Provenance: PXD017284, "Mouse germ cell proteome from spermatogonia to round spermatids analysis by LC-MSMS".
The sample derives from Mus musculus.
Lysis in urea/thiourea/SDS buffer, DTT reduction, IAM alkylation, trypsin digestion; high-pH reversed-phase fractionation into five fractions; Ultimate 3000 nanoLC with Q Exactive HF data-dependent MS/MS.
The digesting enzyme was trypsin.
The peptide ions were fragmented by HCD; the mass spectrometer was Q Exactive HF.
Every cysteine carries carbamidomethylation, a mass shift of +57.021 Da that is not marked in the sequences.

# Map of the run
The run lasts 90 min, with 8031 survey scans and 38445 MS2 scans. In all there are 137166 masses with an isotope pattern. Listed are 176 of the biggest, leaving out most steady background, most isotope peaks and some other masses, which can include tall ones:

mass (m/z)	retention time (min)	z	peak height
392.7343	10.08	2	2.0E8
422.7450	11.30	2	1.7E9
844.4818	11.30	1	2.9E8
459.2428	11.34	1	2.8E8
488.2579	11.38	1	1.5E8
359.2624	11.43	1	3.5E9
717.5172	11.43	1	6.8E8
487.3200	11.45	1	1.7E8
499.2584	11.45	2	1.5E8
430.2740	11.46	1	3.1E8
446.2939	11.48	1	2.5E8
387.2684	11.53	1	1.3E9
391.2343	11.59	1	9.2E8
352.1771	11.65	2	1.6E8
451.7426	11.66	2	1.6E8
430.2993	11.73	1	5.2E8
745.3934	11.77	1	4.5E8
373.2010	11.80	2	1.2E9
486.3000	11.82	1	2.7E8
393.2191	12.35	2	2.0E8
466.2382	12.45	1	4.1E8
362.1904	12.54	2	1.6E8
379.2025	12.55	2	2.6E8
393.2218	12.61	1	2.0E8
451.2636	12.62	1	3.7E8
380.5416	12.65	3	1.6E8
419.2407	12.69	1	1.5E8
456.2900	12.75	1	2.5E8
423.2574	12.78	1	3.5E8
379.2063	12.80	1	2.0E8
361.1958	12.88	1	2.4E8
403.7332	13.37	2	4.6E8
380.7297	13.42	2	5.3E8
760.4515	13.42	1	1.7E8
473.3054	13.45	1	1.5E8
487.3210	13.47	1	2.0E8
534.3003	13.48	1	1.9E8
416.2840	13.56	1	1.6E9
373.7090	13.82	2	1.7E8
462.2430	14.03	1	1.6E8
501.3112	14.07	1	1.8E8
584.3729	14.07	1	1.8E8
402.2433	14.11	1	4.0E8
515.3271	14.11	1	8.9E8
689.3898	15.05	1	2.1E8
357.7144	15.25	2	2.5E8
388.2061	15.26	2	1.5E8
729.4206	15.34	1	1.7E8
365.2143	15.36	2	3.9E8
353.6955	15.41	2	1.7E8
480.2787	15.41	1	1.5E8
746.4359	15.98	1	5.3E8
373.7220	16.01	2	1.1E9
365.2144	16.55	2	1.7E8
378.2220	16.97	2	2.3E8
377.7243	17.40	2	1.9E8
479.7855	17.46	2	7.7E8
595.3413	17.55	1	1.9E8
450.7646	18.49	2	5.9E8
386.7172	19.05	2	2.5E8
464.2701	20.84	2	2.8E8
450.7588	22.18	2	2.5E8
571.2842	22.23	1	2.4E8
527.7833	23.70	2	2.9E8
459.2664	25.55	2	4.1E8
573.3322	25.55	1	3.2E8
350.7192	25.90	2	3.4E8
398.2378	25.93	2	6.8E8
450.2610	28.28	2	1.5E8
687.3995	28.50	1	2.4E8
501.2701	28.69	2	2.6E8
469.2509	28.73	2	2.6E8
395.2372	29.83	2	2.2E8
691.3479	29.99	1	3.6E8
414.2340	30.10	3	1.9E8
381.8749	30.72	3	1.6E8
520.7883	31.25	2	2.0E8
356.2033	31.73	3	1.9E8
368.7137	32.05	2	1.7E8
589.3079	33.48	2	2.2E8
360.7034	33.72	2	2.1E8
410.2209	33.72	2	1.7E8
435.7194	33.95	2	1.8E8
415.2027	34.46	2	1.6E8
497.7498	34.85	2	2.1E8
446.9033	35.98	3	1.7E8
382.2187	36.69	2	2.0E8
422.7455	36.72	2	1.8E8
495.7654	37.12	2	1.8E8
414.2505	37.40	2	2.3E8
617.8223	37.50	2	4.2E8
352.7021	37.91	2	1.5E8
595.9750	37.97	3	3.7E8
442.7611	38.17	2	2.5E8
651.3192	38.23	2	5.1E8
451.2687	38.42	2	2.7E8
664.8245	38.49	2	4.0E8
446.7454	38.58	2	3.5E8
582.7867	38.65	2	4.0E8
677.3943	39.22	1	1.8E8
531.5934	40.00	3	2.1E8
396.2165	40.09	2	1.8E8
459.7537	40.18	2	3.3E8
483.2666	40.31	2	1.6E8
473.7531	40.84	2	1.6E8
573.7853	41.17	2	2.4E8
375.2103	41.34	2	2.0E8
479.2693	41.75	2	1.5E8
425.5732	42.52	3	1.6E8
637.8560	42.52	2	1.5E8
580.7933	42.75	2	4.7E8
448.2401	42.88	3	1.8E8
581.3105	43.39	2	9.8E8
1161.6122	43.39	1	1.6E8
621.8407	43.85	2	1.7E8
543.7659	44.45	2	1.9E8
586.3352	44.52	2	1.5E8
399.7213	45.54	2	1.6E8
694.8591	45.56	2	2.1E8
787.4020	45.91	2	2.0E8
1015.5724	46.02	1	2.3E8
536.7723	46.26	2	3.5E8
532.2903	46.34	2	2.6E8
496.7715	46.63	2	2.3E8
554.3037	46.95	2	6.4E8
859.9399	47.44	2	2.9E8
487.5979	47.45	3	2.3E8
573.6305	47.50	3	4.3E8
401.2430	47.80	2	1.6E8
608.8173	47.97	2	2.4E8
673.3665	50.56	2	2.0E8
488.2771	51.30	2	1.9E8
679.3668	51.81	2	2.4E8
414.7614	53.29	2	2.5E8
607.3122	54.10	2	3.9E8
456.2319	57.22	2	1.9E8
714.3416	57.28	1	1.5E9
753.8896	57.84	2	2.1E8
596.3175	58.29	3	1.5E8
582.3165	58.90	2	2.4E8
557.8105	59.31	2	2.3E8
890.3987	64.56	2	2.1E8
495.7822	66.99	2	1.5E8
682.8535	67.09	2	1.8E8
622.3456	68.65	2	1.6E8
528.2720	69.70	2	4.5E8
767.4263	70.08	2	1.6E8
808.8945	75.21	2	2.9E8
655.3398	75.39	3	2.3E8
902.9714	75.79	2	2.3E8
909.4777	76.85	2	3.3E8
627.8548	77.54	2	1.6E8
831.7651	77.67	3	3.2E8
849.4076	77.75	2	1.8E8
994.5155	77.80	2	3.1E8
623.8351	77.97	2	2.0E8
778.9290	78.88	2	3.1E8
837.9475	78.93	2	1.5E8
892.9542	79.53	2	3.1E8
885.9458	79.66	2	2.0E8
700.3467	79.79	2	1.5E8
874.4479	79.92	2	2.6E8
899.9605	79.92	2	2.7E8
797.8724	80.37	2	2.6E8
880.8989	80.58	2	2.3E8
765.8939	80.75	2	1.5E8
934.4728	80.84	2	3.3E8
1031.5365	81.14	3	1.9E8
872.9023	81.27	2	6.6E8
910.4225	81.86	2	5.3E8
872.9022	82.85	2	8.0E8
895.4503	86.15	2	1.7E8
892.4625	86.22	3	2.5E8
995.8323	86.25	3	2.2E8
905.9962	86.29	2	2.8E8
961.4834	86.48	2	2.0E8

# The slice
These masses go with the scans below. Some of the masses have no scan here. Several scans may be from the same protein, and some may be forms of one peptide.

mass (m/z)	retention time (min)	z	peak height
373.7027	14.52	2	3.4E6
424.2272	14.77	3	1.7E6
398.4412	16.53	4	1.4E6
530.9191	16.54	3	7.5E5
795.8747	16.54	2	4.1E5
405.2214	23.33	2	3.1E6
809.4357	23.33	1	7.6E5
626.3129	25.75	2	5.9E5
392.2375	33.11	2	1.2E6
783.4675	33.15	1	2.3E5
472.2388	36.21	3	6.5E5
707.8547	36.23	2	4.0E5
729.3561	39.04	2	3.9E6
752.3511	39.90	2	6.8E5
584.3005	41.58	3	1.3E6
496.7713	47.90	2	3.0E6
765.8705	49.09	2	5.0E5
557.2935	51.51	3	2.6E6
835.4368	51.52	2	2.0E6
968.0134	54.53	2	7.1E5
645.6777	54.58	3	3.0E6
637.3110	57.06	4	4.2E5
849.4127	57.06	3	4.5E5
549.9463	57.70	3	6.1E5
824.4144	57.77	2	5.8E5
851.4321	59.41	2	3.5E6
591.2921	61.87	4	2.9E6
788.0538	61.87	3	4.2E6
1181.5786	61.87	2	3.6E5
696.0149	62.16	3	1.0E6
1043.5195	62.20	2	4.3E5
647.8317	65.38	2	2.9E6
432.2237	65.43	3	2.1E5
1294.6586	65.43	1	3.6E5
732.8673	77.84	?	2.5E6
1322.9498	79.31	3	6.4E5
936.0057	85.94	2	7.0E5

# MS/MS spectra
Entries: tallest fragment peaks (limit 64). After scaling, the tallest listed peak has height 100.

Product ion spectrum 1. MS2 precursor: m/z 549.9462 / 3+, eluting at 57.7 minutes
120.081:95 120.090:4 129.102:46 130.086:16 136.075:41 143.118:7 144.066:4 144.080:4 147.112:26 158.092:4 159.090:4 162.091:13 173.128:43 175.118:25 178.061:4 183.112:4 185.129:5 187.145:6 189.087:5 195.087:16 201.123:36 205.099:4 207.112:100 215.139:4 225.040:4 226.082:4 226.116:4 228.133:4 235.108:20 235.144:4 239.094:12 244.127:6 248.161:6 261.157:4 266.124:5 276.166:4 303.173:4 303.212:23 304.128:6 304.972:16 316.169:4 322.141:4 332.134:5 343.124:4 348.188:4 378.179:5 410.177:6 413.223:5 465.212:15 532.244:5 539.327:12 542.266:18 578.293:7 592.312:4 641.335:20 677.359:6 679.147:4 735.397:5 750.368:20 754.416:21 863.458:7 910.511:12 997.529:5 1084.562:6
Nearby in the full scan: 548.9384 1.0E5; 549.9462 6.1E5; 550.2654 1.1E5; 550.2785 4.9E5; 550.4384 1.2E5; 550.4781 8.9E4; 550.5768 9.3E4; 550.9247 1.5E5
Proposed sequence: SFSLESSGVLVEHTR, 0.99
Source protein: WD repeat-containing protein 90 (Wdr90, Q6ZPG2)
Peak assignments:
120.081 95 imm(F)
120.090 4 ?
129.102 46 ?
130.086 16 ?
136.075 41 ?
143.118 7 ?
144.066 4 ?
144.080 4 ?
147.112 26 ?
158.092 4 y1-17
159.090 4 ?
162.091 13 ?
173.128 43 internal SL-28
175.118 25 y1
178.061 4 ?
183.112 4 internal SL-18
185.129 5 ?
187.145 6 ?
189.087 5 ?
195.087 16 ?
201.123 36 internal SL
205.099 4 ?
207.112 100 a2
215.139 4 ?
225.040 4 ?
226.082 4 ?
226.116 4 internal SGV-18
228.133 4 ?
235.108 20 b2
235.144 4 ?
239.094 12 ?
244.127 6 internal SGV
248.161 6 ?
261.157 4 ?
266.124 5 ?
276.166 4 y2
303.173 4 ?
303.212 23 ?
304.128 6 b3-18
304.972 16 ?
316.169 4 ?
322.141 4 b3
332.134 5 ?
343.124 4 ?
348.188 4 internal FSL
378.179 5 ?
410.177 6 ?
413.223 5 y3
465.212 15 ?
532.244 5 ?
539.327 12 ?
542.266 18 y4
578.293 7 ?
592.312 4 ?
641.335 20 y5
677.359 6 ?
679.147 4 ?
735.397 5 ?
750.368 20 ?
754.416 21 y6
863.458 7 ?
910.511 12 y8
997.529 5 y9
1084.562 6 y10

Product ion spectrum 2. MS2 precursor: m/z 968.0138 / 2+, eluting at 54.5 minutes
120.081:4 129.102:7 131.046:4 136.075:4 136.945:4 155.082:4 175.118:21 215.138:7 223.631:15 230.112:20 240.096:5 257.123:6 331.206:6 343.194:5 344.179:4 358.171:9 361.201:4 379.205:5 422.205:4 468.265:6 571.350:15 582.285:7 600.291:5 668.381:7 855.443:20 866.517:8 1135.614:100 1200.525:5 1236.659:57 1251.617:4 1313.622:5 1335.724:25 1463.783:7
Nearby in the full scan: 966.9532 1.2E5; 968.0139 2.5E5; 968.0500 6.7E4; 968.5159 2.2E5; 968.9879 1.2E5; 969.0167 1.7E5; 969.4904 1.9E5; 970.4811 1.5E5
Proposed sequence: ELTQQVTPGDVVSIHGVR, 0.99
Source protein: Bromodomain-containing protein 7 (Brd7, O88665)
Peak assignments:
120.081 4 ?
129.102 7 ?
131.046 4 ?
136.075 4 ?
136.945 4 ?
155.082 4 internal PG
175.118 21 y1
215.138 7 a2
223.631 15 ?
230.112 20 internal TQ
240.096 5 ?
257.123 6 internal QQ
331.206 6 y3
343.194 5 internal LTQ
344.179 4 b3
358.171 9 internal TQQ
361.201 4 ?
379.205 5 ?
422.205 4 ?
468.265 6 y4
571.350 15 ?
582.285 7 b5-18
600.291 5 b5
668.381 7 y6
855.443 20 ?
866.517 8 y8
1135.614 100 y11
1200.525 5 ?
1236.659 57 y12
1251.617 4 ?
1313.622 5 ?
1335.724 25 y13
1463.783 7 y14

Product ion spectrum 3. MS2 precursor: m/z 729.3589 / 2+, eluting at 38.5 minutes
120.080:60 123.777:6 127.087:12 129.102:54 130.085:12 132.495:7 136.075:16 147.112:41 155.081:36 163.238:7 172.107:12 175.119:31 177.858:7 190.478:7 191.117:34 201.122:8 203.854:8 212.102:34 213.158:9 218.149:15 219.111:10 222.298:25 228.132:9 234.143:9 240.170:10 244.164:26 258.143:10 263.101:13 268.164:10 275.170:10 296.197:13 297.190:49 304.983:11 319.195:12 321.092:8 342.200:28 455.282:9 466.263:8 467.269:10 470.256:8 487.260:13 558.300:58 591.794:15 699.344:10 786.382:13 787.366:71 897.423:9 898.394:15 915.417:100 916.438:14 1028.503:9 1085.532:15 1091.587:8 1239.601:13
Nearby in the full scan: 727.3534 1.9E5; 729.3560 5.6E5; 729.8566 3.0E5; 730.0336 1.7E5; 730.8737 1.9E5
Proposed sequence: AFGPGLQGGN[Deamidated]AGSPAR, 0.99
Source protein: Filamin-A (Flna, Q8BTM8)
Peak assignments:
120.080 60 imm(F)
123.777 6 ?
127.087 12 internal GP-28
129.102 54 ?
130.085 12 ?
132.495 7 ?
136.075 16 ?
147.112 41 ?
155.081 36 internal GP
163.238 7 ?
172.107 12 ?
175.119 31 y1
177.858 7 ?
190.478 7 ?
191.117 34 a2
201.122 8 ?
203.854 8 ?
212.102 34 internal GPG
213.158 9 ?
218.149 15 ?
219.111 10 b2
222.298 25 ?
228.132 9 ?
234.143 9 ?
240.170 10 ?
244.164 26 ?
258.143 10 ?
263.101 13 ?
268.164 10 internal PGL
275.170 10 ?
296.197 13 ?
297.190 49 ?
304.983 11 ?
319.195 12 ?
321.092 8 ?
342.200 28 ?
455.282 9 ?
466.263 8 ?
467.269 10 ?
470.256 8 ?
487.260 13 y5
558.300 58 y6
591.794 15 y13^2+
699.344 10 ?
786.382 13 ?
787.366 71 y9
897.423 9 y10-18
898.394 15 y10-17
915.417 100 y10
916.438 14 ?
1028.503 9 y11
1085.532 15 y12
1091.587 8 ?
1239.601 13 y14

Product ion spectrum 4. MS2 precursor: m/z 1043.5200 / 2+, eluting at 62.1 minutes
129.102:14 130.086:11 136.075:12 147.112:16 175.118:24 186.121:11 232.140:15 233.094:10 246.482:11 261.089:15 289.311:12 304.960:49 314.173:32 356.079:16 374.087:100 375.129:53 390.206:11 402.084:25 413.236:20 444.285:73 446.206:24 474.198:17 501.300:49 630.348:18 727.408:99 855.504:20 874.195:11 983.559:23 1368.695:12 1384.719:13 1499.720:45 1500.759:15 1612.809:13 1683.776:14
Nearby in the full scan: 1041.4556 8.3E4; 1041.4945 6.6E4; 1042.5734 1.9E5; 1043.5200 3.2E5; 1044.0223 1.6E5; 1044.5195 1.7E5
Proposed sequence: MENVIDQCLQKPADVIGR, 0.99
Source protein: Anaphase-promoting complex subunit 4 (Anapc4, Q91W96)
Peak assignments:
129.102 14 ?
130.086 11 ?
136.075 12 ?
147.112 16 ?
175.118 24 y1
186.121 11 ?
232.140 15 y2
233.094 10 a2
246.482 11 ?
261.089 15 b2
289.311 12 ?
304.960 49 ?
314.173 32 ?
356.079 16 ?
374.087 100 ?
375.129 53 b3
390.206 11 ?
402.084 25 ?
413.236 20 ?
444.285 73 y4
446.206 24 a4
474.198 17 b4
501.300 49 ?
630.348 18 y6
727.408 99 y7
855.504 20 y8
874.195 11 ?
983.559 23 y9
1368.695 12 ?
1384.719 13 y12
1499.720 45 ?
1500.759 15 ?
1612.809 13 y14
1683.776 14 ?

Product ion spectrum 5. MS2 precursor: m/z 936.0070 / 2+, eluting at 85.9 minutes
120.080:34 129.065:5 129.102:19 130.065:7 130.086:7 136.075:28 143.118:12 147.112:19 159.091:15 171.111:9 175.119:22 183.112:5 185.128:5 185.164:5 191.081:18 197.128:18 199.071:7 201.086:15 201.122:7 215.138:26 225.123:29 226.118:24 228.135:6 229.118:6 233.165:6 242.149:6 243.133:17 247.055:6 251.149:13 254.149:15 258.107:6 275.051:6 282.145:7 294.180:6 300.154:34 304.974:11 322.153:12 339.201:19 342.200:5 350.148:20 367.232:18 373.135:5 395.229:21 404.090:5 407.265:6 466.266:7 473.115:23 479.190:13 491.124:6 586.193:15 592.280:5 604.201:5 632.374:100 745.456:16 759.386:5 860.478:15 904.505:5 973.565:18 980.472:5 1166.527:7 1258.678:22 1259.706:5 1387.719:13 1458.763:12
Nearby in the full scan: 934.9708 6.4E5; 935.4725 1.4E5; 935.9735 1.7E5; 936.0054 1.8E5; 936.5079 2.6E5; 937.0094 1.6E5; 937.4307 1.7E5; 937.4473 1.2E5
Proposed sequence: ELGLAEGDIIDIPQLFK, 0.99
Source protein: Protein-arginine deiminase type-4 (Padi4, Q9Z183) (or a close relative)
Peak assignments:
120.080 34 imm(F)
129.065 5 ?
129.102 19 y1-18
130.065 7 ?
130.086 7 y1-17
136.075 28 ?
143.118 12 internal LG-28
147.112 19 y1
159.091 15 ?
171.111 9 internal LG
175.119 22 ?
183.112 5 ?
185.128 5 internal LA
185.164 5 ?
191.081 18 ?
197.128 18 ?
199.071 7 ?
201.086 15 internal AE
201.122 7 internal DI-28
215.138 26 a2
225.123 29 b2-18
226.118 24 internal PQ
228.135 6 ?
229.118 6 internal DI
233.165 6 ?
242.149 6 internal QL
243.133 17 b2
247.055 6 ?
251.149 13 ?
254.149 15 ?
258.107 6 internal AEG
275.051 6 ?
282.145 7 b3-18
294.180 6 y2
300.154 34 b3
304.974 11 ?
322.153 12 ?
339.201 19 internal IPQ
342.200 5 internal DII
350.148 20 ?
367.232 18 ?
373.135 5 internal AEGD
395.229 21 b4-18
404.090 5 ?
407.265 6 y3
466.266 7 b5-18
473.115 23 ?
479.190 13 ?
491.124 6 ?
586.193 15 ?
592.280 5 ?
604.201 5 ?
632.374 100 y5
745.456 16 y6
759.386 5 ?
860.478 15 y7
904.505 5 ?
973.565 18 y8
980.472 5 ?
1166.527 7 ?
1258.678 22 ?
1259.706 5 ?
1387.719 13 ?
1458.763 12 y13

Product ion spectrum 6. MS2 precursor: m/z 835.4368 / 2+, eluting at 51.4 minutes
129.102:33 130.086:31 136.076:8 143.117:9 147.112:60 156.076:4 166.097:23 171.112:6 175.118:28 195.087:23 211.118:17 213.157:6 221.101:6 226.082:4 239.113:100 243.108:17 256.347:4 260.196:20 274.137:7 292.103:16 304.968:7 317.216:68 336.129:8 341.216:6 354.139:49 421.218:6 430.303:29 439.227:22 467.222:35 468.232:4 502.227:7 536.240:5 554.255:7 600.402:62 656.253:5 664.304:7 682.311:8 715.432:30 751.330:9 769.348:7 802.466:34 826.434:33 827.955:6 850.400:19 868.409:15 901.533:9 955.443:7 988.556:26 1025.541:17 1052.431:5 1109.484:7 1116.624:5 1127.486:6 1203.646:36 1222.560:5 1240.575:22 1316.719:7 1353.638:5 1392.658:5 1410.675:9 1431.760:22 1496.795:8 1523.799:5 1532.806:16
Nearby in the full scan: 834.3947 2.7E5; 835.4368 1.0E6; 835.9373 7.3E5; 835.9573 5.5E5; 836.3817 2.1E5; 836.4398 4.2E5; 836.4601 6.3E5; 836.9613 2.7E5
Proposed sequence: HTDISQSVSN[Deamidated]GLIGIK, 0.99
Source protein: Anaphase-promoting complex subunit 4 (Anapc4, Q91W96)
Peak assignments:
129.102 33 y1-18
130.086 31 y1-17
136.076 8 ?
143.117 9 internal GL-28
147.112 60 y1
156.076 4 ?
166.097 23 ?
171.112 6 internal GL
175.118 28 ?
195.087 23 ?
211.118 17 a2
213.157 6 ?
221.101 6 b2-18
226.082 4 ?
239.113 100 b2
243.108 17 ?
256.347 4 ?
260.196 20 y2
274.137 7 internal SVS
292.103 16 ?
304.968 7 ?
317.216 68 y3
336.129 8 b3-18
341.216 6 internal GLIG
354.139 49 b3
421.218 6 ?
430.303 29 y4
439.227 22 a4
467.222 35 b4
468.232 4 ?
502.227 7 ?
536.240 5 b5-18
554.255 7 b5
600.402 62 y6
656.253 5 ?
664.304 7 b6-18
682.311 8 b6
715.432 30 y7
751.330 9 b7-18
769.348 7 b7
802.466 34 y8
826.434 33 p-18^2+
827.955 6 ?
850.400 19 b8-18
868.409 15 b8
901.533 9 y9
955.443 7 b9
988.556 26 y10
1025.541 17 ?
1052.431 5 ?
1109.484 7 b11-18
1116.624 5 y11
1127.486 6 b11
1203.646 36 y12
1222.560 5 b12-18
1240.575 22 b12
1316.719 7 y13
1353.638 5 b13
1392.658 5 b14-18
1410.675 9 b14
1431.760 22 y14
1496.795 8 ?
1523.799 5 ?
1532.806 16 y15

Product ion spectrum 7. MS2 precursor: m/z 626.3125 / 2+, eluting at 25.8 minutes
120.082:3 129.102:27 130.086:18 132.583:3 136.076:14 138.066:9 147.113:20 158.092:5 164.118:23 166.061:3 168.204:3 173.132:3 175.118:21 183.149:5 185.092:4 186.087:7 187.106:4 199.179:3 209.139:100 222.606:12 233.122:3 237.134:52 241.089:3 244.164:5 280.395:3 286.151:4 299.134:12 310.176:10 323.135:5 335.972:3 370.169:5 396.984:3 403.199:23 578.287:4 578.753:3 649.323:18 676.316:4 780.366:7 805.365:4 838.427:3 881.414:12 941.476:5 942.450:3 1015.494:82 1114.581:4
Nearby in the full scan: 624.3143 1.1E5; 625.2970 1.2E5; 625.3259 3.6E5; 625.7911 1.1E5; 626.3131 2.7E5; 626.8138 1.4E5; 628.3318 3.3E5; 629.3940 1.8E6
Proposed sequence: HVNM[Oxidation]LHIESR, 0.85
Source protein: Tryptophan 5-hydroxylase 2 (Tph2, Q8CGV2)
Peak assignments:
120.082 3 ?
129.102 27 ?
130.086 18 ?
132.583 3 ?
136.076 14 ?
138.066 9 ?
147.113 20 ?
158.092 5 y1-17
164.118 23 ?
166.061 3 ?
168.204 3 ?
173.132 3 ?
175.118 21 y1
183.149 5 ?
185.092 4 ?
186.087 7 ?
187.106 4 ?
199.179 3 ?
209.139 100 a2
222.606 12 ?
233.122 3 ?
237.134 52 b2
241.089 3 ?
244.164 5 ?
280.395 3 ?
286.151 4 ?
299.134 12 ?
310.176 10 ?
323.135 5 ?
335.972 3 ?
370.169 5 ?
396.984 3 ?
403.199 23 ?
578.287 4 ?
578.753 3 ?
649.323 18 ?
676.316 4 ?
780.366 7 ?
805.365 4 ?
838.427 3 ?
881.414 12 ?
941.476 5 ?
942.450 3 ?
1015.494 82 y8
1114.581 4 y9

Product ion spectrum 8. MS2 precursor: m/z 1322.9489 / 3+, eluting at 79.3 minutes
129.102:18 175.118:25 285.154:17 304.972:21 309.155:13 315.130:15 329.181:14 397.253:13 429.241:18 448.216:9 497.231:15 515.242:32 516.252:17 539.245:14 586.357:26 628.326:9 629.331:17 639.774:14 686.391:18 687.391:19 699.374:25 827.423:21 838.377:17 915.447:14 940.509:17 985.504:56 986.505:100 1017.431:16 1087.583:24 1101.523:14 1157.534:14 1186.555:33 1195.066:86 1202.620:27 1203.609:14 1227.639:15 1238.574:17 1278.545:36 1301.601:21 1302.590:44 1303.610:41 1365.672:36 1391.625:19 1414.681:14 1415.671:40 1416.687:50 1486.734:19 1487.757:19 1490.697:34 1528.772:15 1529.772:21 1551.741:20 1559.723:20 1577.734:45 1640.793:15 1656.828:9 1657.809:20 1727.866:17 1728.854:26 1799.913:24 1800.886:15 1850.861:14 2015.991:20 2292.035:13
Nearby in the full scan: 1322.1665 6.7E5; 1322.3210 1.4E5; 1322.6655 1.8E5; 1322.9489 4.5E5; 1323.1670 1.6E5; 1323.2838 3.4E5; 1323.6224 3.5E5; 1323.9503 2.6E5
Proposed sequence: VGQYLKDEDDDLVSPPNTEGNQWYDFLQNSTHLK via the M+1 peak, 0.90
Source protein: Anaphase-promoting complex subunit 4 (Anapc4, Q91W96)
Peak assignments:
129.102 18 a2
175.118 25 ?
285.154 17 b3
304.972 21 ?
309.155 13 internal PPN
315.130 15 ?
329.181 14 ?
397.253 13 y3
429.241 18 ?
448.216 9 b4
497.231 15 ?
515.242 32 ?
516.252 17 ?
539.245 14 internal YDFL
586.357 26 ?
628.326 9 ?
629.331 17 ?
639.774 14 b11^2+
686.391 18 ?
687.391 19 ?
699.374 25 y6
827.423 21 y7
838.377 17 ?
915.447 14 b8-18
940.509 17 y8
985.504 56 ?
986.505 100 ?
1017.431 16 ?
1087.583 24 y9
1101.523 14 ?
1157.534 14 ?
1186.555 33 y20-17^2+
1195.066 86 y20^2+
1202.620 27 y10
1203.609 14 ?
1227.639 15 ?
1238.574 17 y21^2+
1278.545 36 b11
1301.601 21 ?
1302.590 44 ?
1303.610 41 ?
1365.672 36 y11
1391.625 19 b12
1414.681 14 ?
1415.671 40 ?
1416.687 50 ?
1486.734 19 ?
1487.757 19 ?
1490.697 34 b13
1528.772 15 ?
1529.772 21 ?
1551.741 20 y12
1559.723 20 b14-18
1577.734 45 b14
1640.793 15 ?
1656.828 9 ?
1657.809 20 ?
1727.866 17 ?
1728.854 26 ?
1799.913 24 ?
1800.886 15 ?
1850.861 14 y15
2015.991 20 ?
2292.035 13 y19

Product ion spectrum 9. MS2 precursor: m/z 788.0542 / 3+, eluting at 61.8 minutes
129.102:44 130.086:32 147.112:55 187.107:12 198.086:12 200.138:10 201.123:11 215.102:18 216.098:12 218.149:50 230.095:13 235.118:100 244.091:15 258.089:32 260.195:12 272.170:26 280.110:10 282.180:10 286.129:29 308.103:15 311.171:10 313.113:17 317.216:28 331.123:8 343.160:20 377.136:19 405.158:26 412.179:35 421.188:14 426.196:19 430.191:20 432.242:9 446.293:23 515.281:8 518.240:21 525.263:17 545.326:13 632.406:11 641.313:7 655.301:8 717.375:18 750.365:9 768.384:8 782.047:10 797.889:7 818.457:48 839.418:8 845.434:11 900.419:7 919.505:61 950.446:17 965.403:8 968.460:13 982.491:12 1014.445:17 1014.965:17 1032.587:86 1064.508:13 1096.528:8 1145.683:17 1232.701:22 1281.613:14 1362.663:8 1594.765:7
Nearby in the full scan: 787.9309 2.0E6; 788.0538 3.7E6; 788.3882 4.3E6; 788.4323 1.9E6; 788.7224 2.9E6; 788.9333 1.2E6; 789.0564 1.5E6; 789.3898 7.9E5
Proposed sequence: HPCFIIAEIGQNHQGDIDVAK, 0.99
Source protein: N-acetylneuraminate-9-phosphate synthase (Nans, Q99J77)
Peak assignments:
129.102 44 y1-18
130.086 32 y1-17
147.112 55 y1
187.107 12 ?
198.086 12 ?
200.138 10 y2-18
201.123 11 y2-17
215.102 18 ?
216.098 12 ?
218.149 50 y2
230.095 13 internal PC-28
235.118 100 b2
244.091 15 ?
258.089 32 internal PC
260.195 12 ?
272.170 26 ?
280.110 10 internal CF-28
282.180 10 ?
286.129 29 ?
308.103 15 internal CF
311.171 10 ?
313.113 17 ?
317.216 28 y3
331.123 8 ?
343.160 20 ?
377.136 19 b3-18
405.158 26 internal PCF
412.179 35 ?
421.188 14 internal CFI
426.196 19 ?
430.191 20 ?
432.242 9 y4
446.293 23 ?
515.281 8 ?
518.240 21 internal PCFI
525.263 17 ?
545.326 13 y5
632.406 11 ?
641.313 7 y12^2+
655.301 8 b5
717.375 18 y7
750.365 9 b6-18
768.384 8 b6
782.047 10 p-18^3+
797.889 7 y15^2+
818.457 48 ?
839.418 8 b7
845.434 11 y8
900.419 7 b16-18^2+
919.505 61 ?
950.446 17 b8-18
965.403 8 ?
968.460 13 b8
982.491 12 y9
1014.445 17 ?
1014.965 17 b18-17^2+
1032.587 86 ?
1064.508 13 ?
1096.528 8 y10
1145.683 17 ?
1232.701 22 ?
1281.613 14 y12
1362.663 8 b12-18
1594.765 7 y15
Another precursor seems to contribute: VDQSILTGESVSVIK, charge 2, m/z 787.93; its peaks: b2 215.102, y2 260.195, b3 343.160, b4 430.191, y4 446.293, y8 818.457, y9 919.505, y10 1032.587, y12 1232.701

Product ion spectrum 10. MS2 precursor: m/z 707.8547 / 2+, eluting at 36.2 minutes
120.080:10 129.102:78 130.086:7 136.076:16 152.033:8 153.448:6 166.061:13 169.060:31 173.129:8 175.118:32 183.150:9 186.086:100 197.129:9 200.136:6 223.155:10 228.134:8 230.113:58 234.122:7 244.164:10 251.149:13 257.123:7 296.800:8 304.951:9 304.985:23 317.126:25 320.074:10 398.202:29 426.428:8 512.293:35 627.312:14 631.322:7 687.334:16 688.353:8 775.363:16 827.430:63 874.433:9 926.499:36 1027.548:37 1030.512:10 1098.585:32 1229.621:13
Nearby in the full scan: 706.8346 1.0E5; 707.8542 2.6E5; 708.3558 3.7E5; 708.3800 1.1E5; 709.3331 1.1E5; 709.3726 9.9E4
Proposed sequence: GQMATVSLDHTVR, 0.99
Source protein: WD repeat-containing protein 90 (Wdr90, Q6ZPG2)
Peak assignments:
120.080 10 ?
129.102 78 ?
130.086 7 ?
136.076 16 ?
152.033 8 ?
153.448 6 ?
166.061 13 ?
169.060 31 b2-17
173.129 8 ?
175.118 32 y1
183.150 9 ?
186.086 100 b2
197.129 9 ?
200.136 6 ?
223.155 10 ?
228.134 8 ?
230.113 58 ?
234.122 7 ?
244.164 10 ?
251.149 13 ?
257.123 7 ?
296.800 8 ?
304.951 9 ?
304.985 23 ?
317.126 25 b3
320.074 10 ?
398.202 29 ?
426.428 8 ?
512.293 35 y4
627.312 14 y5
631.322 7 ?
687.334 16 ?
688.353 8 ?
775.363 16 ?
827.430 63 y7
874.433 9 ?
926.499 36 y8
1027.548 37 y9
1030.512 10 ?
1098.585 32 y10
1229.621 13 y11

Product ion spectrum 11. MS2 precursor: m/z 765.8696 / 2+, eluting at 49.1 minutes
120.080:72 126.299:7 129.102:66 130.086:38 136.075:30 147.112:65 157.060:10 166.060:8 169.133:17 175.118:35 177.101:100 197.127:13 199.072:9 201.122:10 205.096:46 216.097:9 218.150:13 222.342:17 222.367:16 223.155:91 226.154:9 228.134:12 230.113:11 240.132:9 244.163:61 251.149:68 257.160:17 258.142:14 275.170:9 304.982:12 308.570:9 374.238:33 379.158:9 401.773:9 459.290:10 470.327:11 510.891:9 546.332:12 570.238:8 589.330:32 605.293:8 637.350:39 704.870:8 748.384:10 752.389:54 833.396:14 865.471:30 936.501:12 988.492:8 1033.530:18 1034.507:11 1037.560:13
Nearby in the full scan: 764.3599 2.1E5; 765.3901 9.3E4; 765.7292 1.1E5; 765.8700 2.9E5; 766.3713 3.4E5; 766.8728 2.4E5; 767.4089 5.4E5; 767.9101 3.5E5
Proposed sequence: GFSSDTALYSQVQK, 0.99
Source protein: Docking protein 1 (Dok1, P97465)
Peak assignments:
120.080 72 imm(F)
126.299 7 ?
129.102 66 y1-18
130.086 38 y1-17
136.075 30 imm(Y)
147.112 65 y1
157.060 10 ?
166.060 8 ?
169.133 17 ?
175.118 35 ?
177.101 100 a2
197.127 13 ?
199.072 9 ?
201.122 10 ?
205.096 46 b2
216.097 9 internal SQ
218.150 13 ?
222.342 17 ?
222.367 16 ?
223.155 91 ?
226.154 9 ?
228.134 12 internal QV
230.113 11 ?
240.132 9 ?
244.163 61 ?
251.149 68 ?
257.160 17 y2-18
258.142 14 y2-17
275.170 9 y2
304.982 12 ?
308.570 9 ?
374.238 33 y3
379.158 9 b4
401.773 9 ?
459.290 10 ?
470.327 11 ?
510.891 9 ?
546.332 12 ?
570.238 8 ?
589.330 32 y5
605.293 8 ?
637.350 39 ?
704.870 8 ?
748.384 10 ?
752.389 54 y6
833.396 14 ?
865.471 30 y7
936.501 12 y8
988.492 8 ?
1033.530 18 ?
1034.507 11 ?
1037.560 13 y9

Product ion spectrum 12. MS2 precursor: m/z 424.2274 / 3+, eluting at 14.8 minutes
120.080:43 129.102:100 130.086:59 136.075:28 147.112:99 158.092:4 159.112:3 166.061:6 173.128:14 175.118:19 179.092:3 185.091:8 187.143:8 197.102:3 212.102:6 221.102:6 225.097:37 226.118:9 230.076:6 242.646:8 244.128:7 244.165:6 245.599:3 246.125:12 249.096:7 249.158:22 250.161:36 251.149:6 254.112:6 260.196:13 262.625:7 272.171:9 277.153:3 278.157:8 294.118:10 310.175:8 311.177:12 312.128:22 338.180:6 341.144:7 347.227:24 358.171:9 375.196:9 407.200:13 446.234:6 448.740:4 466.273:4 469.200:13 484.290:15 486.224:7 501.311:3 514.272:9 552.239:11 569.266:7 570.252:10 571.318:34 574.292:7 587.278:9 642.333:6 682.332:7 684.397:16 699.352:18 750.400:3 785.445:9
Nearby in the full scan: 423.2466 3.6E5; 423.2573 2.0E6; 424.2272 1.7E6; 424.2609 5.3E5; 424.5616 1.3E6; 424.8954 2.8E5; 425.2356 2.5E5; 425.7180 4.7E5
Proposed sequence: KDNQTLSHSLK, 0.99
Source protein: Vesicle transport protein USE1 (Use1, Q9CQ56)
Peak assignments:
120.080 43 ?
129.102 100 y1-18
130.086 59 y1-17
136.075 28 ?
147.112 99 y1
158.092 4 ?
159.112 3 ?
166.061 6 ?
173.128 14 ?
175.118 19 ?
179.092 3 ?
185.091 8 ?
187.143 8 ?
197.102 3 internal SH-28
212.102 6 ?
221.102 6 ?
225.097 37 internal SH
226.118 9 b2-18
230.076 6 internal DN
242.646 8 y4^2+
244.128 7 b2
244.165 6 ?
245.599 3 ?
246.125 12 ?
249.096 7 ?
249.158 22 ?
250.161 36 ?
251.149 6 ?
254.112 6 ?
260.196 13 y2
262.625 7 ?
272.171 9 ?
277.153 3 y5-18^2+
278.157 8 ?
294.118 10 internal SHS-18
310.175 8 ?
311.177 12 ?
312.128 22 internal SHS
338.180 6 internal LSH
341.144 7 b3-17
347.227 24 y3
358.171 9 b3
375.196 9 ?
407.200 13 ?
446.234 6 ?
448.740 4 y8-17^2+
466.273 4 y4-18
469.200 13 b4-17
484.290 15 y4
486.224 7 b4
501.311 3 ?
514.272 9 y9^2+
552.239 11 ?
569.266 7 b5-18
570.252 10 b5-17
571.318 34 y5
574.292 7 ?
587.278 9 b5
642.333 6 ?
682.332 7 ?
684.397 16 y6
699.352 18 ?
750.400 3 ?
785.445 9 y7

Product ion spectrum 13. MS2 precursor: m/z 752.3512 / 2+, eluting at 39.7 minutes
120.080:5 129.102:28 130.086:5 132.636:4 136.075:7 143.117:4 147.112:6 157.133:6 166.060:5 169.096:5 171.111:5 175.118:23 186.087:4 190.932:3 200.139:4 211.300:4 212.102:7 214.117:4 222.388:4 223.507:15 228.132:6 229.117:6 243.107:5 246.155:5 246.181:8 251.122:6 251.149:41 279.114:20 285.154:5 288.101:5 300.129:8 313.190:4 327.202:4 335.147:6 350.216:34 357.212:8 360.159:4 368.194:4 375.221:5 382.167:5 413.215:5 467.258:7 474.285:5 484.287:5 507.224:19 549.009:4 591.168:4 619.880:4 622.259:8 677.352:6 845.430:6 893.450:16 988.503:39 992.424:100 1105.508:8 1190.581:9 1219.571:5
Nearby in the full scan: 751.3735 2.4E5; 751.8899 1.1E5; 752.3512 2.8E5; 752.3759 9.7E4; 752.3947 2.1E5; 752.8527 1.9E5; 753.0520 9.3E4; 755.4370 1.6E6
Proposed sequence: VGQNLPLCGTECR, 0.99
Source protein: Protein AAR2 homolog (Aar2, Q9D2V5)
Peak assignments:
120.080 5 ?
129.102 28 a2
130.086 5 ?
132.636 4 ?
136.075 7 ?
143.117 4 ?
147.112 6 ?
157.133 6 ?
166.060 5 ?
169.096 5 ?
171.111 5 ?
175.118 23 y1
186.087 4 ?
190.932 3 ?
200.139 4 ?
211.300 4 ?
212.102 7 ?
214.117 4 ?
222.388 4 ?
223.507 15 ?
228.132 6 ?
229.117 6 ?
243.107 5 ?
246.155 5 ?
246.181 8 ?
251.122 6 ?
251.149 41 ?
279.114 20 ?
285.154 5 b3
288.101 5 ?
300.129 8 internal GQN
313.190 4 ?
327.202 4 ?
335.147 6 y2
350.216 34 ?
357.212 8 ?
360.159 4 ?
368.194 4 ?
375.221 5 ?
382.167 5 b4-17
413.215 5 internal GQNL
467.258 7 ?
474.285 5 ?
484.287 5 ?
507.224 19 ?
549.009 4 ?
591.168 4 ?
619.880 4 ?
622.259 8 y5
677.352 6 ?
845.430 6 ?
893.450 16 ?
988.503 39 ?
992.424 100 y8
1105.508 8 y9
1190.581 9 ?
1219.571 5 ?

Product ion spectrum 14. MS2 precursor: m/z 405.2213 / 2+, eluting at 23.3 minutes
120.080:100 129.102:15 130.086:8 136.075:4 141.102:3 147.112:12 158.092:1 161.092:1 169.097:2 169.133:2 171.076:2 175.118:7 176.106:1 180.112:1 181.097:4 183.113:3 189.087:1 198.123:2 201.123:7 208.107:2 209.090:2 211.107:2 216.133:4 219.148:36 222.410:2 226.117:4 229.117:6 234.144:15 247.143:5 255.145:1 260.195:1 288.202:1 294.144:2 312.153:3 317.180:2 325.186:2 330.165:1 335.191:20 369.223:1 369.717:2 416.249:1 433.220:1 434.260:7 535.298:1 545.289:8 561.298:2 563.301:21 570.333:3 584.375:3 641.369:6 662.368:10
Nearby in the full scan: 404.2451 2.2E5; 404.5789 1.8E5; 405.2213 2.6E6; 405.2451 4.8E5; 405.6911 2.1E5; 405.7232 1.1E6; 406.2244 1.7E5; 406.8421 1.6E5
Proposed sequence: FVEVTSK, 0.99
Source protein: La-related protein 4 (Larp4, Q8BWW4)
Peak assignments:
120.080 100 imm(F)
129.102 15 y1-18
130.086 8 y1-17
136.075 4 ?
141.102 3 ?
147.112 12 y1
158.092 1 ?
161.092 1 internal TS-28
169.097 2 ?
169.133 2 ?
171.076 2 internal TS-18
175.118 7 ?
176.106 1 ?
180.112 1 ?
181.097 4 ?
183.113 3 internal VT-18
189.087 1 internal TS
198.123 2 ?
201.123 7 internal VT
208.107 2 ?
209.090 2 ?
211.107 2 internal VE-18
216.133 4 y2-18
219.148 36 a2
222.410 2 ?
226.117 4 ?
229.117 6 internal VE
234.144 15 y2
247.143 5 b2
255.145 1 ?
260.195 1 ?
288.202 1 ?
294.144 2 ?
312.153 3 internal EVT-18
317.180 2 y3-18
325.186 2 ?
330.165 1 internal EVT
335.191 20 y3
369.223 1 ?
369.717 2 ?
416.249 1 y4-18
433.220 1 ?
434.260 7 y4
535.298 1 ?
545.289 8 y5-18
561.298 2 ?
563.301 21 y5
570.333 3 ?
584.375 3 ?
641.369 6 ?
662.368 10 y6

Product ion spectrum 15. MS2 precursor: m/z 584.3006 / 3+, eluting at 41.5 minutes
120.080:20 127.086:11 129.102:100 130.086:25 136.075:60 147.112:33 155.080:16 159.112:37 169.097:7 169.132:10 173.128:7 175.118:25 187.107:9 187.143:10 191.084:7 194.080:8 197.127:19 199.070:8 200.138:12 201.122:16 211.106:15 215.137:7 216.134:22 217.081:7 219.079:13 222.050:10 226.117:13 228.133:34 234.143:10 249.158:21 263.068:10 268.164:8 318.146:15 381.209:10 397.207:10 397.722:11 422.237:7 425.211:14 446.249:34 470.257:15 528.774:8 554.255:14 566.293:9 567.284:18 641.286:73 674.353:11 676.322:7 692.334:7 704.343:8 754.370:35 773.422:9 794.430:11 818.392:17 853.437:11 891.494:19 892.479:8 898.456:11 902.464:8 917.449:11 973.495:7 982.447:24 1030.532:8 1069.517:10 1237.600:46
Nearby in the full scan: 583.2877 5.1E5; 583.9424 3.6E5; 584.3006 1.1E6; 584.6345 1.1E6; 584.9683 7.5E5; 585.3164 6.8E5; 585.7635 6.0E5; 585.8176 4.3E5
Proposed sequence: VQASKPASEVISEYSR, 0.99
Source protein: Vesicle transport protein USE1 (Use1, Q9CQ56)
Peak assignments:
120.080 20 ?
127.086 11 ?
129.102 100 ?
130.086 25 ?
136.075 60 imm(Y)
147.112 33 ?
155.080 16 ?
159.112 37 ?
169.097 7 ?
169.132 10 ?
173.128 7 ?
175.118 25 y1
187.107 9 ?
187.143 10 ?
191.084 7 ?
194.080 8 ?
197.127 19 ?
199.070 8 ?
200.138 12 a2
201.122 16 ?
211.106 15 b2-17
215.137 7 ?
216.134 22 ?
217.081 7 ?
219.079 13 ?
222.050 10 ?
226.117 13 ?
228.133 34 b2
234.143 10 ?
249.158 21 ?
263.068 10 ?
268.164 8 ?
318.146 15 ?
381.209 10 ?
397.207 10 ?
397.722 11 ?
422.237 7 ?
425.211 14 y3
446.249 34 ?
470.257 15 ?
528.774 8 ?
554.255 14 y4
566.293 9 ?
567.284 18 ?
641.286 73 y5
674.353 11 ?
676.322 7 ?
692.334 7 ?
704.343 8 ?
754.370 35 y6
773.422 9 ?
794.430 11 ?
818.392 17 ?
853.437 11 y7
891.494 19 ?
892.479 8 ?
898.456 11 b9
902.464 8 ?
917.449 11 ?
973.495 7 ?
982.447 24 ?
1030.532 8 ?
1069.517 10 y9
1237.600 46 y11

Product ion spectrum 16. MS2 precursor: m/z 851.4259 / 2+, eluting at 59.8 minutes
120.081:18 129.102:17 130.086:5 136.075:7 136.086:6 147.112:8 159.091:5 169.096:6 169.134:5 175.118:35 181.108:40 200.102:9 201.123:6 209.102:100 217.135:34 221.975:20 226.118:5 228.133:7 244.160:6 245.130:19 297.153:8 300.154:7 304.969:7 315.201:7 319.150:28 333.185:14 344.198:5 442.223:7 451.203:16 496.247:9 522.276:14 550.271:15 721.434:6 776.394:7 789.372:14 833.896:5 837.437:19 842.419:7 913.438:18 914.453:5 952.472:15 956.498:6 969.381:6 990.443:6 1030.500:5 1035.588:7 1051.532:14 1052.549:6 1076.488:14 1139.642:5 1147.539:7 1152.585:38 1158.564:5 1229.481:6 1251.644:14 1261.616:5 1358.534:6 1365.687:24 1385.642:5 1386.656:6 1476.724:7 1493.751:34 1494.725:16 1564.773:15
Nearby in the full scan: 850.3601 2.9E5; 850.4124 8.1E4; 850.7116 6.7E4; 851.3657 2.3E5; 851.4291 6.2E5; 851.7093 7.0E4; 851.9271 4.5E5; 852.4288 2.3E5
Proposed sequence: HAQNVTVDEVISAYR, 0.99
Source protein: Protein phosphatase 1 regulatory subunit 37 (Ppp1r37, Q8BKR5)
Peak assignments:
120.081 18 ?
129.102 17 ?
130.086 5 ?
136.075 7 imm(Y)
136.086 6 ?
147.112 8 ?
159.091 5 ?
169.096 6 ?
169.134 5 ?
175.118 35 y1
181.108 40 a2
200.102 9 internal AQ
201.123 6 internal VT
209.102 100 b2
217.135 34 ?
221.975 20 ?
226.118 5 ?
228.133 7 ?
244.160 6 ?
245.130 19 ?
297.153 8 ?
300.154 7 ?
304.969 7 ?
315.201 7 ?
319.150 28 b3-18
333.185 14 ?
344.198 5 ?
442.223 7 ?
451.203 16 b4
496.247 9 y4
522.276 14 a5
550.271 15 b5
721.434 6 ?
776.394 7 ?
789.372 14 ?
833.896 5 ?
837.437 19 y7
842.419 7 p-18^2+
913.438 18 ?
914.453 5 ?
952.472 15 y8
956.498 6 ?
969.381 6 ?
990.443 6 ?
1030.500 5 ?
1035.588 7 ?
1051.532 14 y9
1052.549 6 ?
1076.488 14 b10-17
1139.642 5 ?
1147.539 7 ?
1152.585 38 y10
1158.564 5 ?
1229.481 6 ?
1251.644 14 y11
1261.616 5 ?
1358.534 6 ?
1365.687 24 y12
1385.642 5 ?
1386.656 6 ?
1476.724 7 y13-17
1493.751 34 y13
1494.725 16 ?
1564.773 15 y14

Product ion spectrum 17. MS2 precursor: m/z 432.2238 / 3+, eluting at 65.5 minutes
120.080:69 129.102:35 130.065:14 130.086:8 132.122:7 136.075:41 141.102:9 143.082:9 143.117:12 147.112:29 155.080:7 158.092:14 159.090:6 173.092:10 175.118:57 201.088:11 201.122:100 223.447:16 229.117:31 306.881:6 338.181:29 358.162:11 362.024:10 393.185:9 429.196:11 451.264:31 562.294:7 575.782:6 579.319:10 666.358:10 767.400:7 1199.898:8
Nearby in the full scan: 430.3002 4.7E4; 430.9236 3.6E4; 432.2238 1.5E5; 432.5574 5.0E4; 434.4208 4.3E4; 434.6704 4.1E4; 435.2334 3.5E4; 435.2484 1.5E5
Proposed sequence: DLEAVTSQLYR, 0.99
Source protein: Coiled-coil domain-containing protein 167 (Ccdc167, Q9D162)
Peak assignments:
120.080 69 ?
129.102 35 ?
130.065 14 ?
130.086 8 ?
132.122 7 ?
136.075 41 imm(Y)
141.102 9 ?
143.082 9 ?
143.117 12 ?
147.112 29 ?
155.080 7 ?
158.092 14 y1-17
159.090 6 ?
173.092 10 internal EA-28
175.118 57 y1
201.088 11 internal EA
201.122 100 a2
223.447 16 ?
229.117 31 b2
306.881 6 ?
338.181 29 y2
358.162 11 b3
362.024 10 ?
393.185 9 ?
429.196 11 b4
451.264 31 y3
562.294 7 y4-17
575.782 6 ?
579.319 10 y4
666.358 10 y5
767.400 7 y6
1199.898 8 ?

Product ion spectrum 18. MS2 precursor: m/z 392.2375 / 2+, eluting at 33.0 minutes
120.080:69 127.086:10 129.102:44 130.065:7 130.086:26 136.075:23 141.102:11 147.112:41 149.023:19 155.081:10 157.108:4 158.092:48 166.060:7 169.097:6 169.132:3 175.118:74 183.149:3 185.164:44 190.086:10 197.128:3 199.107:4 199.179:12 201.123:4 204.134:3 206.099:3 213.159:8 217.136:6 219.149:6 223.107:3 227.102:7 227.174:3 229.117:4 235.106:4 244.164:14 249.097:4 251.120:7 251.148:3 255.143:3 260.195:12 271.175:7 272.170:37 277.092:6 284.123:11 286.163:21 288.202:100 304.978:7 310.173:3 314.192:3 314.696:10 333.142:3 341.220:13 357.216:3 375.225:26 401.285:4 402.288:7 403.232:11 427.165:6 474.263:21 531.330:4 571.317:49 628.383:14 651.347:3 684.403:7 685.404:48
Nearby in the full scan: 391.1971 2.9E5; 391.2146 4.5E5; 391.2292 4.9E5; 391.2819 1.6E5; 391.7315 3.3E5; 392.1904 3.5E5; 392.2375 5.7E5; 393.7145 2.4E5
Proposed sequence: VLPADIR, 0.99
Source protein: tRNA pseudouridine(38/39) synthase (Pus3, Q9JI38)
Peak assignments:
120.080 69 ?
127.086 10 ?
129.102 44 ?
130.065 7 ?
130.086 26 ?
136.075 23 ?
141.102 11 ?
147.112 41 ?
149.023 19 ?
155.081 10 ?
157.108 4 y1-18
158.092 48 y1-17
166.060 7 ?
169.097 6 ?
169.132 3 ?
175.118 74 y1
183.149 3 ?
185.164 44 a2
190.086 10 ?
197.128 3 ?
199.107 4 ?
199.179 12 ?
201.123 4 ?
204.134 3 ?
206.099 3 ?
213.159 8 b2
217.136 6 ?
219.149 6 ?
223.107 3 ?
227.102 7 ?
227.174 3 ?
229.117 4 ?
235.106 4 ?
244.164 14 ?
249.097 4 ?
251.120 7 ?
251.148 3 ?
255.143 3 ?
260.195 12 ?
271.175 7 y2-17
272.170 37 ?
277.092 6 ?
284.123 11 internal PAD
286.163 21 y5^2+
288.202 100 y2
304.978 7 ?
310.173 3 ?
314.192 3 ?
314.696 10 ?
333.142 3 ?
341.220 13 ?
357.216 3 ?
375.225 26 ?
401.285 4 ?
402.288 7 ?
403.232 11 y3
427.165 6 ?
474.263 21 y4
531.330 4 ?
571.317 49 y5
628.383 14 ?
651.347 3 ?
684.403 7 y6
685.404 48 ?

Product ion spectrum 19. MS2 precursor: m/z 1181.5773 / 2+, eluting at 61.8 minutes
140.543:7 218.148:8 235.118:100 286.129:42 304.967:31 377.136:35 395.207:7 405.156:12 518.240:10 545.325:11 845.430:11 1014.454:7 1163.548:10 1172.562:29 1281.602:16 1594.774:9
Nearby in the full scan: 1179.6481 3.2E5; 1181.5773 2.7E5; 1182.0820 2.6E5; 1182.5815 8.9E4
The same neutral mass as scan 9, in a different charge state and at about the same time. Shared peaks include scan 9's b2, y2, y5, y8, y12 and y15.
Proposed sequence: HPCFIIAEIGQNHQGDIDVAK, 0.90
Source protein: N-acetylneuraminate-9-phosphate synthase (Nans, Q99J77)
Peak assignments:
140.543 7 ?
218.148 8 y2
235.118 100 b2
286.129 42 ?
304.967 31 ?
377.136 35 b3-18
395.207 7 ?
405.156 12 internal PCF
518.240 10 internal PCFI
545.325 11 y5
845.430 11 y8
1014.454 7 ?
1163.548 10 ?
1172.562 29 p-18^2+
1281.602 16 y12
1594.774 9 y15

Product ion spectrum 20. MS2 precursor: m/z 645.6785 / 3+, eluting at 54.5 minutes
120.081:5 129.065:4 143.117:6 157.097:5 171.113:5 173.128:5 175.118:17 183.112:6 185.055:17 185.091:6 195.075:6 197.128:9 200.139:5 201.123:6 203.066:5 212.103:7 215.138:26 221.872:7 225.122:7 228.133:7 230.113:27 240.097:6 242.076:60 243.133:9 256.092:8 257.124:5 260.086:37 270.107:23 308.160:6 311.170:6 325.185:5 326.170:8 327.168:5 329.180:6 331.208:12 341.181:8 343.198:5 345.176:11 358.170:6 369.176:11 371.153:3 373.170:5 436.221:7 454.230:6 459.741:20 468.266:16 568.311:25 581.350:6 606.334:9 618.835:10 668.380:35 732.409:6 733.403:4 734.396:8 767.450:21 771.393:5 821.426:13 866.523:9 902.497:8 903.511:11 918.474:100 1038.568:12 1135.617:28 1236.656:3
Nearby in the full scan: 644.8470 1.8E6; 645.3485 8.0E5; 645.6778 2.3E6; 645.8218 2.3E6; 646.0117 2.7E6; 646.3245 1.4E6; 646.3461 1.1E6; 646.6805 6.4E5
The same neutral mass as scan 2, at another charge and at about the same time. Recurring here: that scan's y1, y3, y4, y6, y8, y11 and y12.
Proposed sequence: ELTQQVTPGDVVSIHGVR, 0.99
Source protein: Bromodomain-containing protein 7 (Brd7, O88665)
Peak assignments:
120.081 5 ?
129.065 4 ?
143.117 6 ?
157.097 5 ?
171.113 5 ?
173.128 5 ?
175.118 17 y1
183.112 6 ?
185.055 17 ?
185.091 6 ?
195.075 6 ?
197.128 9 ?
200.139 5 ?
201.123 6 ?
203.066 5 ?
212.103 7 ?
215.138 26 a2
221.872 7 ?
225.122 7 b2-18
228.133 7 ?
230.113 27 ?
240.097 6 ?
242.076 60 ?
243.133 9 b2
256.092 8 ?
257.124 5 ?
260.086 37 ?
270.107 23 internal PGD
308.160 6 ?
311.170 6 internal QVT-18
325.185 5 internal LTQ-18
326.170 8 b3-18
327.168 5 ?
329.180 6 internal QVT
331.208 12 y3
341.181 8 ?
343.198 5 internal LTQ
345.176 11 ?
358.170 6 internal TQQ
369.176 11 internal PGDV
371.153 3 internal TPGD
373.170 5 ?
436.221 7 ?
454.230 6 b4-18
459.741 20 ?
468.266 16 y4
568.311 25 y11^2+
581.350 6 y5
606.334 9 ?
618.835 10 y12^2+
668.380 35 y6
732.409 6 ?
733.403 4 ?
734.396 8 ?
767.450 21 y7
771.393 5 ?
821.426 13 ?
866.523 9 y8
902.497 8 ?
903.511 11 ?
918.474 100 ?
1038.568 12 y10
1135.617 28 y11
1236.656 3 y12

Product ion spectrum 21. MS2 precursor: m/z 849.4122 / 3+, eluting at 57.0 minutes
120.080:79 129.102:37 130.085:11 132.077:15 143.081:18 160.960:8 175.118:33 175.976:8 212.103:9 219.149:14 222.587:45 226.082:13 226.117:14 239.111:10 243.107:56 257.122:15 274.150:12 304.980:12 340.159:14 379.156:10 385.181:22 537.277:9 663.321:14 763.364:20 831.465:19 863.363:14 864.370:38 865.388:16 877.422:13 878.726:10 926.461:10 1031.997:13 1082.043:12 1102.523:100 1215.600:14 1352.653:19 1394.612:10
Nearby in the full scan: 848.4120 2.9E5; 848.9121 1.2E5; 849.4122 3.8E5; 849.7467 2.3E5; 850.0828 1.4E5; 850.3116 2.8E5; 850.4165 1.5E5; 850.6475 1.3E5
Proposed sequence: AANQVEETLHTHLPQNPETNFR, 0.99
Source protein: Zinc finger MYM-type protein 4 (Zmym4, A2A791)
Peak assignments:
120.080 79 imm(F)
129.102 37 ?
130.085 11 ?
132.077 15 ?
143.081 18 b2
160.960 8 ?
175.118 33 y1
175.976 8 ?
212.103 9 internal NP
219.149 14 ?
222.587 45 ?
226.082 13 ?
226.117 14 internal PQ
239.111 10 b3-18
243.107 56 internal NQ
257.122 15 b3
274.150 12 ?
304.980 12 ?
340.159 14 internal PQN
379.156 10 ?
385.181 22 b4
537.277 9 y4
663.321 14 ?
763.364 20 y6
831.465 19 ?
863.363 14 ?
864.370 38 ?
865.388 16 ?
877.422 13 y7
878.726 10 ?
926.461 10 ?
1031.997 13 y17^2+
1082.043 12 ?
1102.523 100 y9
1215.600 14 y10
1352.653 19 y11
1394.612 10 ?

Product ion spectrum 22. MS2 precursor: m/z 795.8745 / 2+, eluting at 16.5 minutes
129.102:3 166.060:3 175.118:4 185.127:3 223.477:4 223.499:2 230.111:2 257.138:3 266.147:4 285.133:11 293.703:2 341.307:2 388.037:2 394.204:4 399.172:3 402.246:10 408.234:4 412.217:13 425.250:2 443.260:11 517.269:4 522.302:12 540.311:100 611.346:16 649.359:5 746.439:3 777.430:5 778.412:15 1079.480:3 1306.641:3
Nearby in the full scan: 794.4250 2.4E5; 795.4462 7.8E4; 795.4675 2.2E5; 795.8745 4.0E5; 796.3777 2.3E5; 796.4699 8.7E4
Proposed sequence: FHNLNSHSHN[Deamidated]NLR, 0.95
Source protein: Opioid growth factor receptor (Ogfr, Q99PG2)
Peak assignments:
129.102 3 ?
166.060 3 ?
175.118 4 y1
185.127 3 ?
223.477 4 ?
223.499 2 ?
230.111 2 ?
257.138 3 a2
266.147 4 ?
285.133 11 b2
293.703 2 ?
341.307 2 ?
388.037 2 ?
394.204 4 ?
399.172 3 b3
402.246 10 y3
408.234 4 ?
412.217 13 ?
425.250 2 ?
443.260 11 ?
517.269 4 y4
522.302 12 ?
540.311 100 ?
611.346 16 ?
649.359 5 ?
746.439 3 ?
777.430 5 ?
778.412 15 ?
1079.480 3 y9
1306.641 3 y11

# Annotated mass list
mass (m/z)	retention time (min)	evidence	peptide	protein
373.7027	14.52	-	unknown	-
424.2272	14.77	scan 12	KDNQTLSHSLK	Use1
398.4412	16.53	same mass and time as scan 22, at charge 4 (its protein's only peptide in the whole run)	FHNLNSHSHN[Deamidated]NLR	Ogfr (rests on one peptide)
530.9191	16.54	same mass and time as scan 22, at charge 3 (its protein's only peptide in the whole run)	FHNLNSHSHN[Deamidated]NLR	Ogfr (rests on one peptide)
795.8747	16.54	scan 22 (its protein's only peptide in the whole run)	FHNLNSHSHN[Deamidated]NLR	Ogfr (rests on one peptide)
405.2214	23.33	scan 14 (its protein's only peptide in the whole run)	FVEVTSK	Larp4 (rests on one peptide)
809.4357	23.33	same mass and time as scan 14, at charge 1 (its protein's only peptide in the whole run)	FVEVTSK	Larp4 (rests on one peptide)
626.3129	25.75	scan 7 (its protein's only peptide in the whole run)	HVNM[Oxidation]LHIESR	Tph2 (rests on one peptide)
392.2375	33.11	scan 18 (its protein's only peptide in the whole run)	VLPADIR	Pus3 (rests on one peptide)
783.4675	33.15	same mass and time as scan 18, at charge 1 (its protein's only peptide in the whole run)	VLPADIR	Pus3 (rests on one peptide)
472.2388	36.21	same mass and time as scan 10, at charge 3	GQMATVSLDHTVR	Wdr90
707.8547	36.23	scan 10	GQMATVSLDHTVR	Wdr90
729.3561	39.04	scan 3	AFGPGLQGGN[Deamidated]AGSPAR	Flna
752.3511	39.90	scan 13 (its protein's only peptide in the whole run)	VGQNLPLCGTECR	Aar2 (rests on one peptide)
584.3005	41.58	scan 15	VQASKPASEVISEYSR	Use1
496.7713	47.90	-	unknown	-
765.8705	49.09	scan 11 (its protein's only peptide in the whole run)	GFSSDTALYSQVQK	Dok1 (rests on one peptide)
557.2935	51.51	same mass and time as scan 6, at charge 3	HTDISQSVSN[Deamidated]GLIGIK	Anapc4
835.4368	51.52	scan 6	HTDISQSVSN[Deamidated]GLIGIK	Anapc4
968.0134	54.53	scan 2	ELTQQVTPGDVVSIHGVR	Brd7
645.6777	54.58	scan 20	ELTQQVTPGDVVSIHGVR	Brd7
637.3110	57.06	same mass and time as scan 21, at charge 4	AANQVEETLHTHLPQNPETNFR	Zmym4
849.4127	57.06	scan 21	AANQVEETLHTHLPQNPETNFR	Zmym4
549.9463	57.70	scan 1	SFSLESSGVLVEHTR	Wdr90
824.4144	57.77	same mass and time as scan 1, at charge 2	SFSLESSGVLVEHTR	Wdr90
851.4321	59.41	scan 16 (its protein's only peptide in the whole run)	HAQNVTVDEVISAYR	Ppp1r37 (rests on one peptide)
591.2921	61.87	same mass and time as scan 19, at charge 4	HPCFIIAEIGQNHQGDIDVAK	Nans
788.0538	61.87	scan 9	HPCFIIAEIGQNHQGDIDVAK	Nans
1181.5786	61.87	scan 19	HPCFIIAEIGQNHQGDIDVAK	Nans
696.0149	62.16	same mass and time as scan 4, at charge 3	MENVIDQCLQKPADVIGR	Anapc4
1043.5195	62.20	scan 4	MENVIDQCLQKPADVIGR	Anapc4
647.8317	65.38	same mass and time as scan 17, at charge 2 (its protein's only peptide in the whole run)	DLEAVTSQLYR	Ccdc167 (rests on one peptide)
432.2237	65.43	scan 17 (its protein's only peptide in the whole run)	DLEAVTSQLYR	Ccdc167 (rests on one peptide)
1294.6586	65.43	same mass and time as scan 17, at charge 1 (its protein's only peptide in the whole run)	DLEAVTSQLYR	Ccdc167 (rests on one peptide)
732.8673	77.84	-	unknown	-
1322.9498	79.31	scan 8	VGQYLKDEDDDLVSPPNTEGNQWYDFLQNSTHLK via the M+1 peak	Anapc4
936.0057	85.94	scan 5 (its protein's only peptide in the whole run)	ELGLAEGDIIDIPQLFK	Padi4 (or a close relative) (rests on one peptide)

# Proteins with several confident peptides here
- Scans 1 and 10: 2 peptides of WD repeat-containing protein 90 (Wdr90, Q6ZPG2). These scans cover residues 775-787 and 830-844 of its 1874 residues.
- Scans 4, 6 and 8: 3 peptides of Anaphase-promoting complex subunit 4 (Anapc4, Q91W96). These scans cover residues 475-508, 529-546 and 604-619 of its 807 residues.
- Scans 12 and 15: 2 peptides of Vesicle transport protein USE1 (Use1, Q9CQ56). These scans cover residues 59-74 and 207-217 of its 270 residues.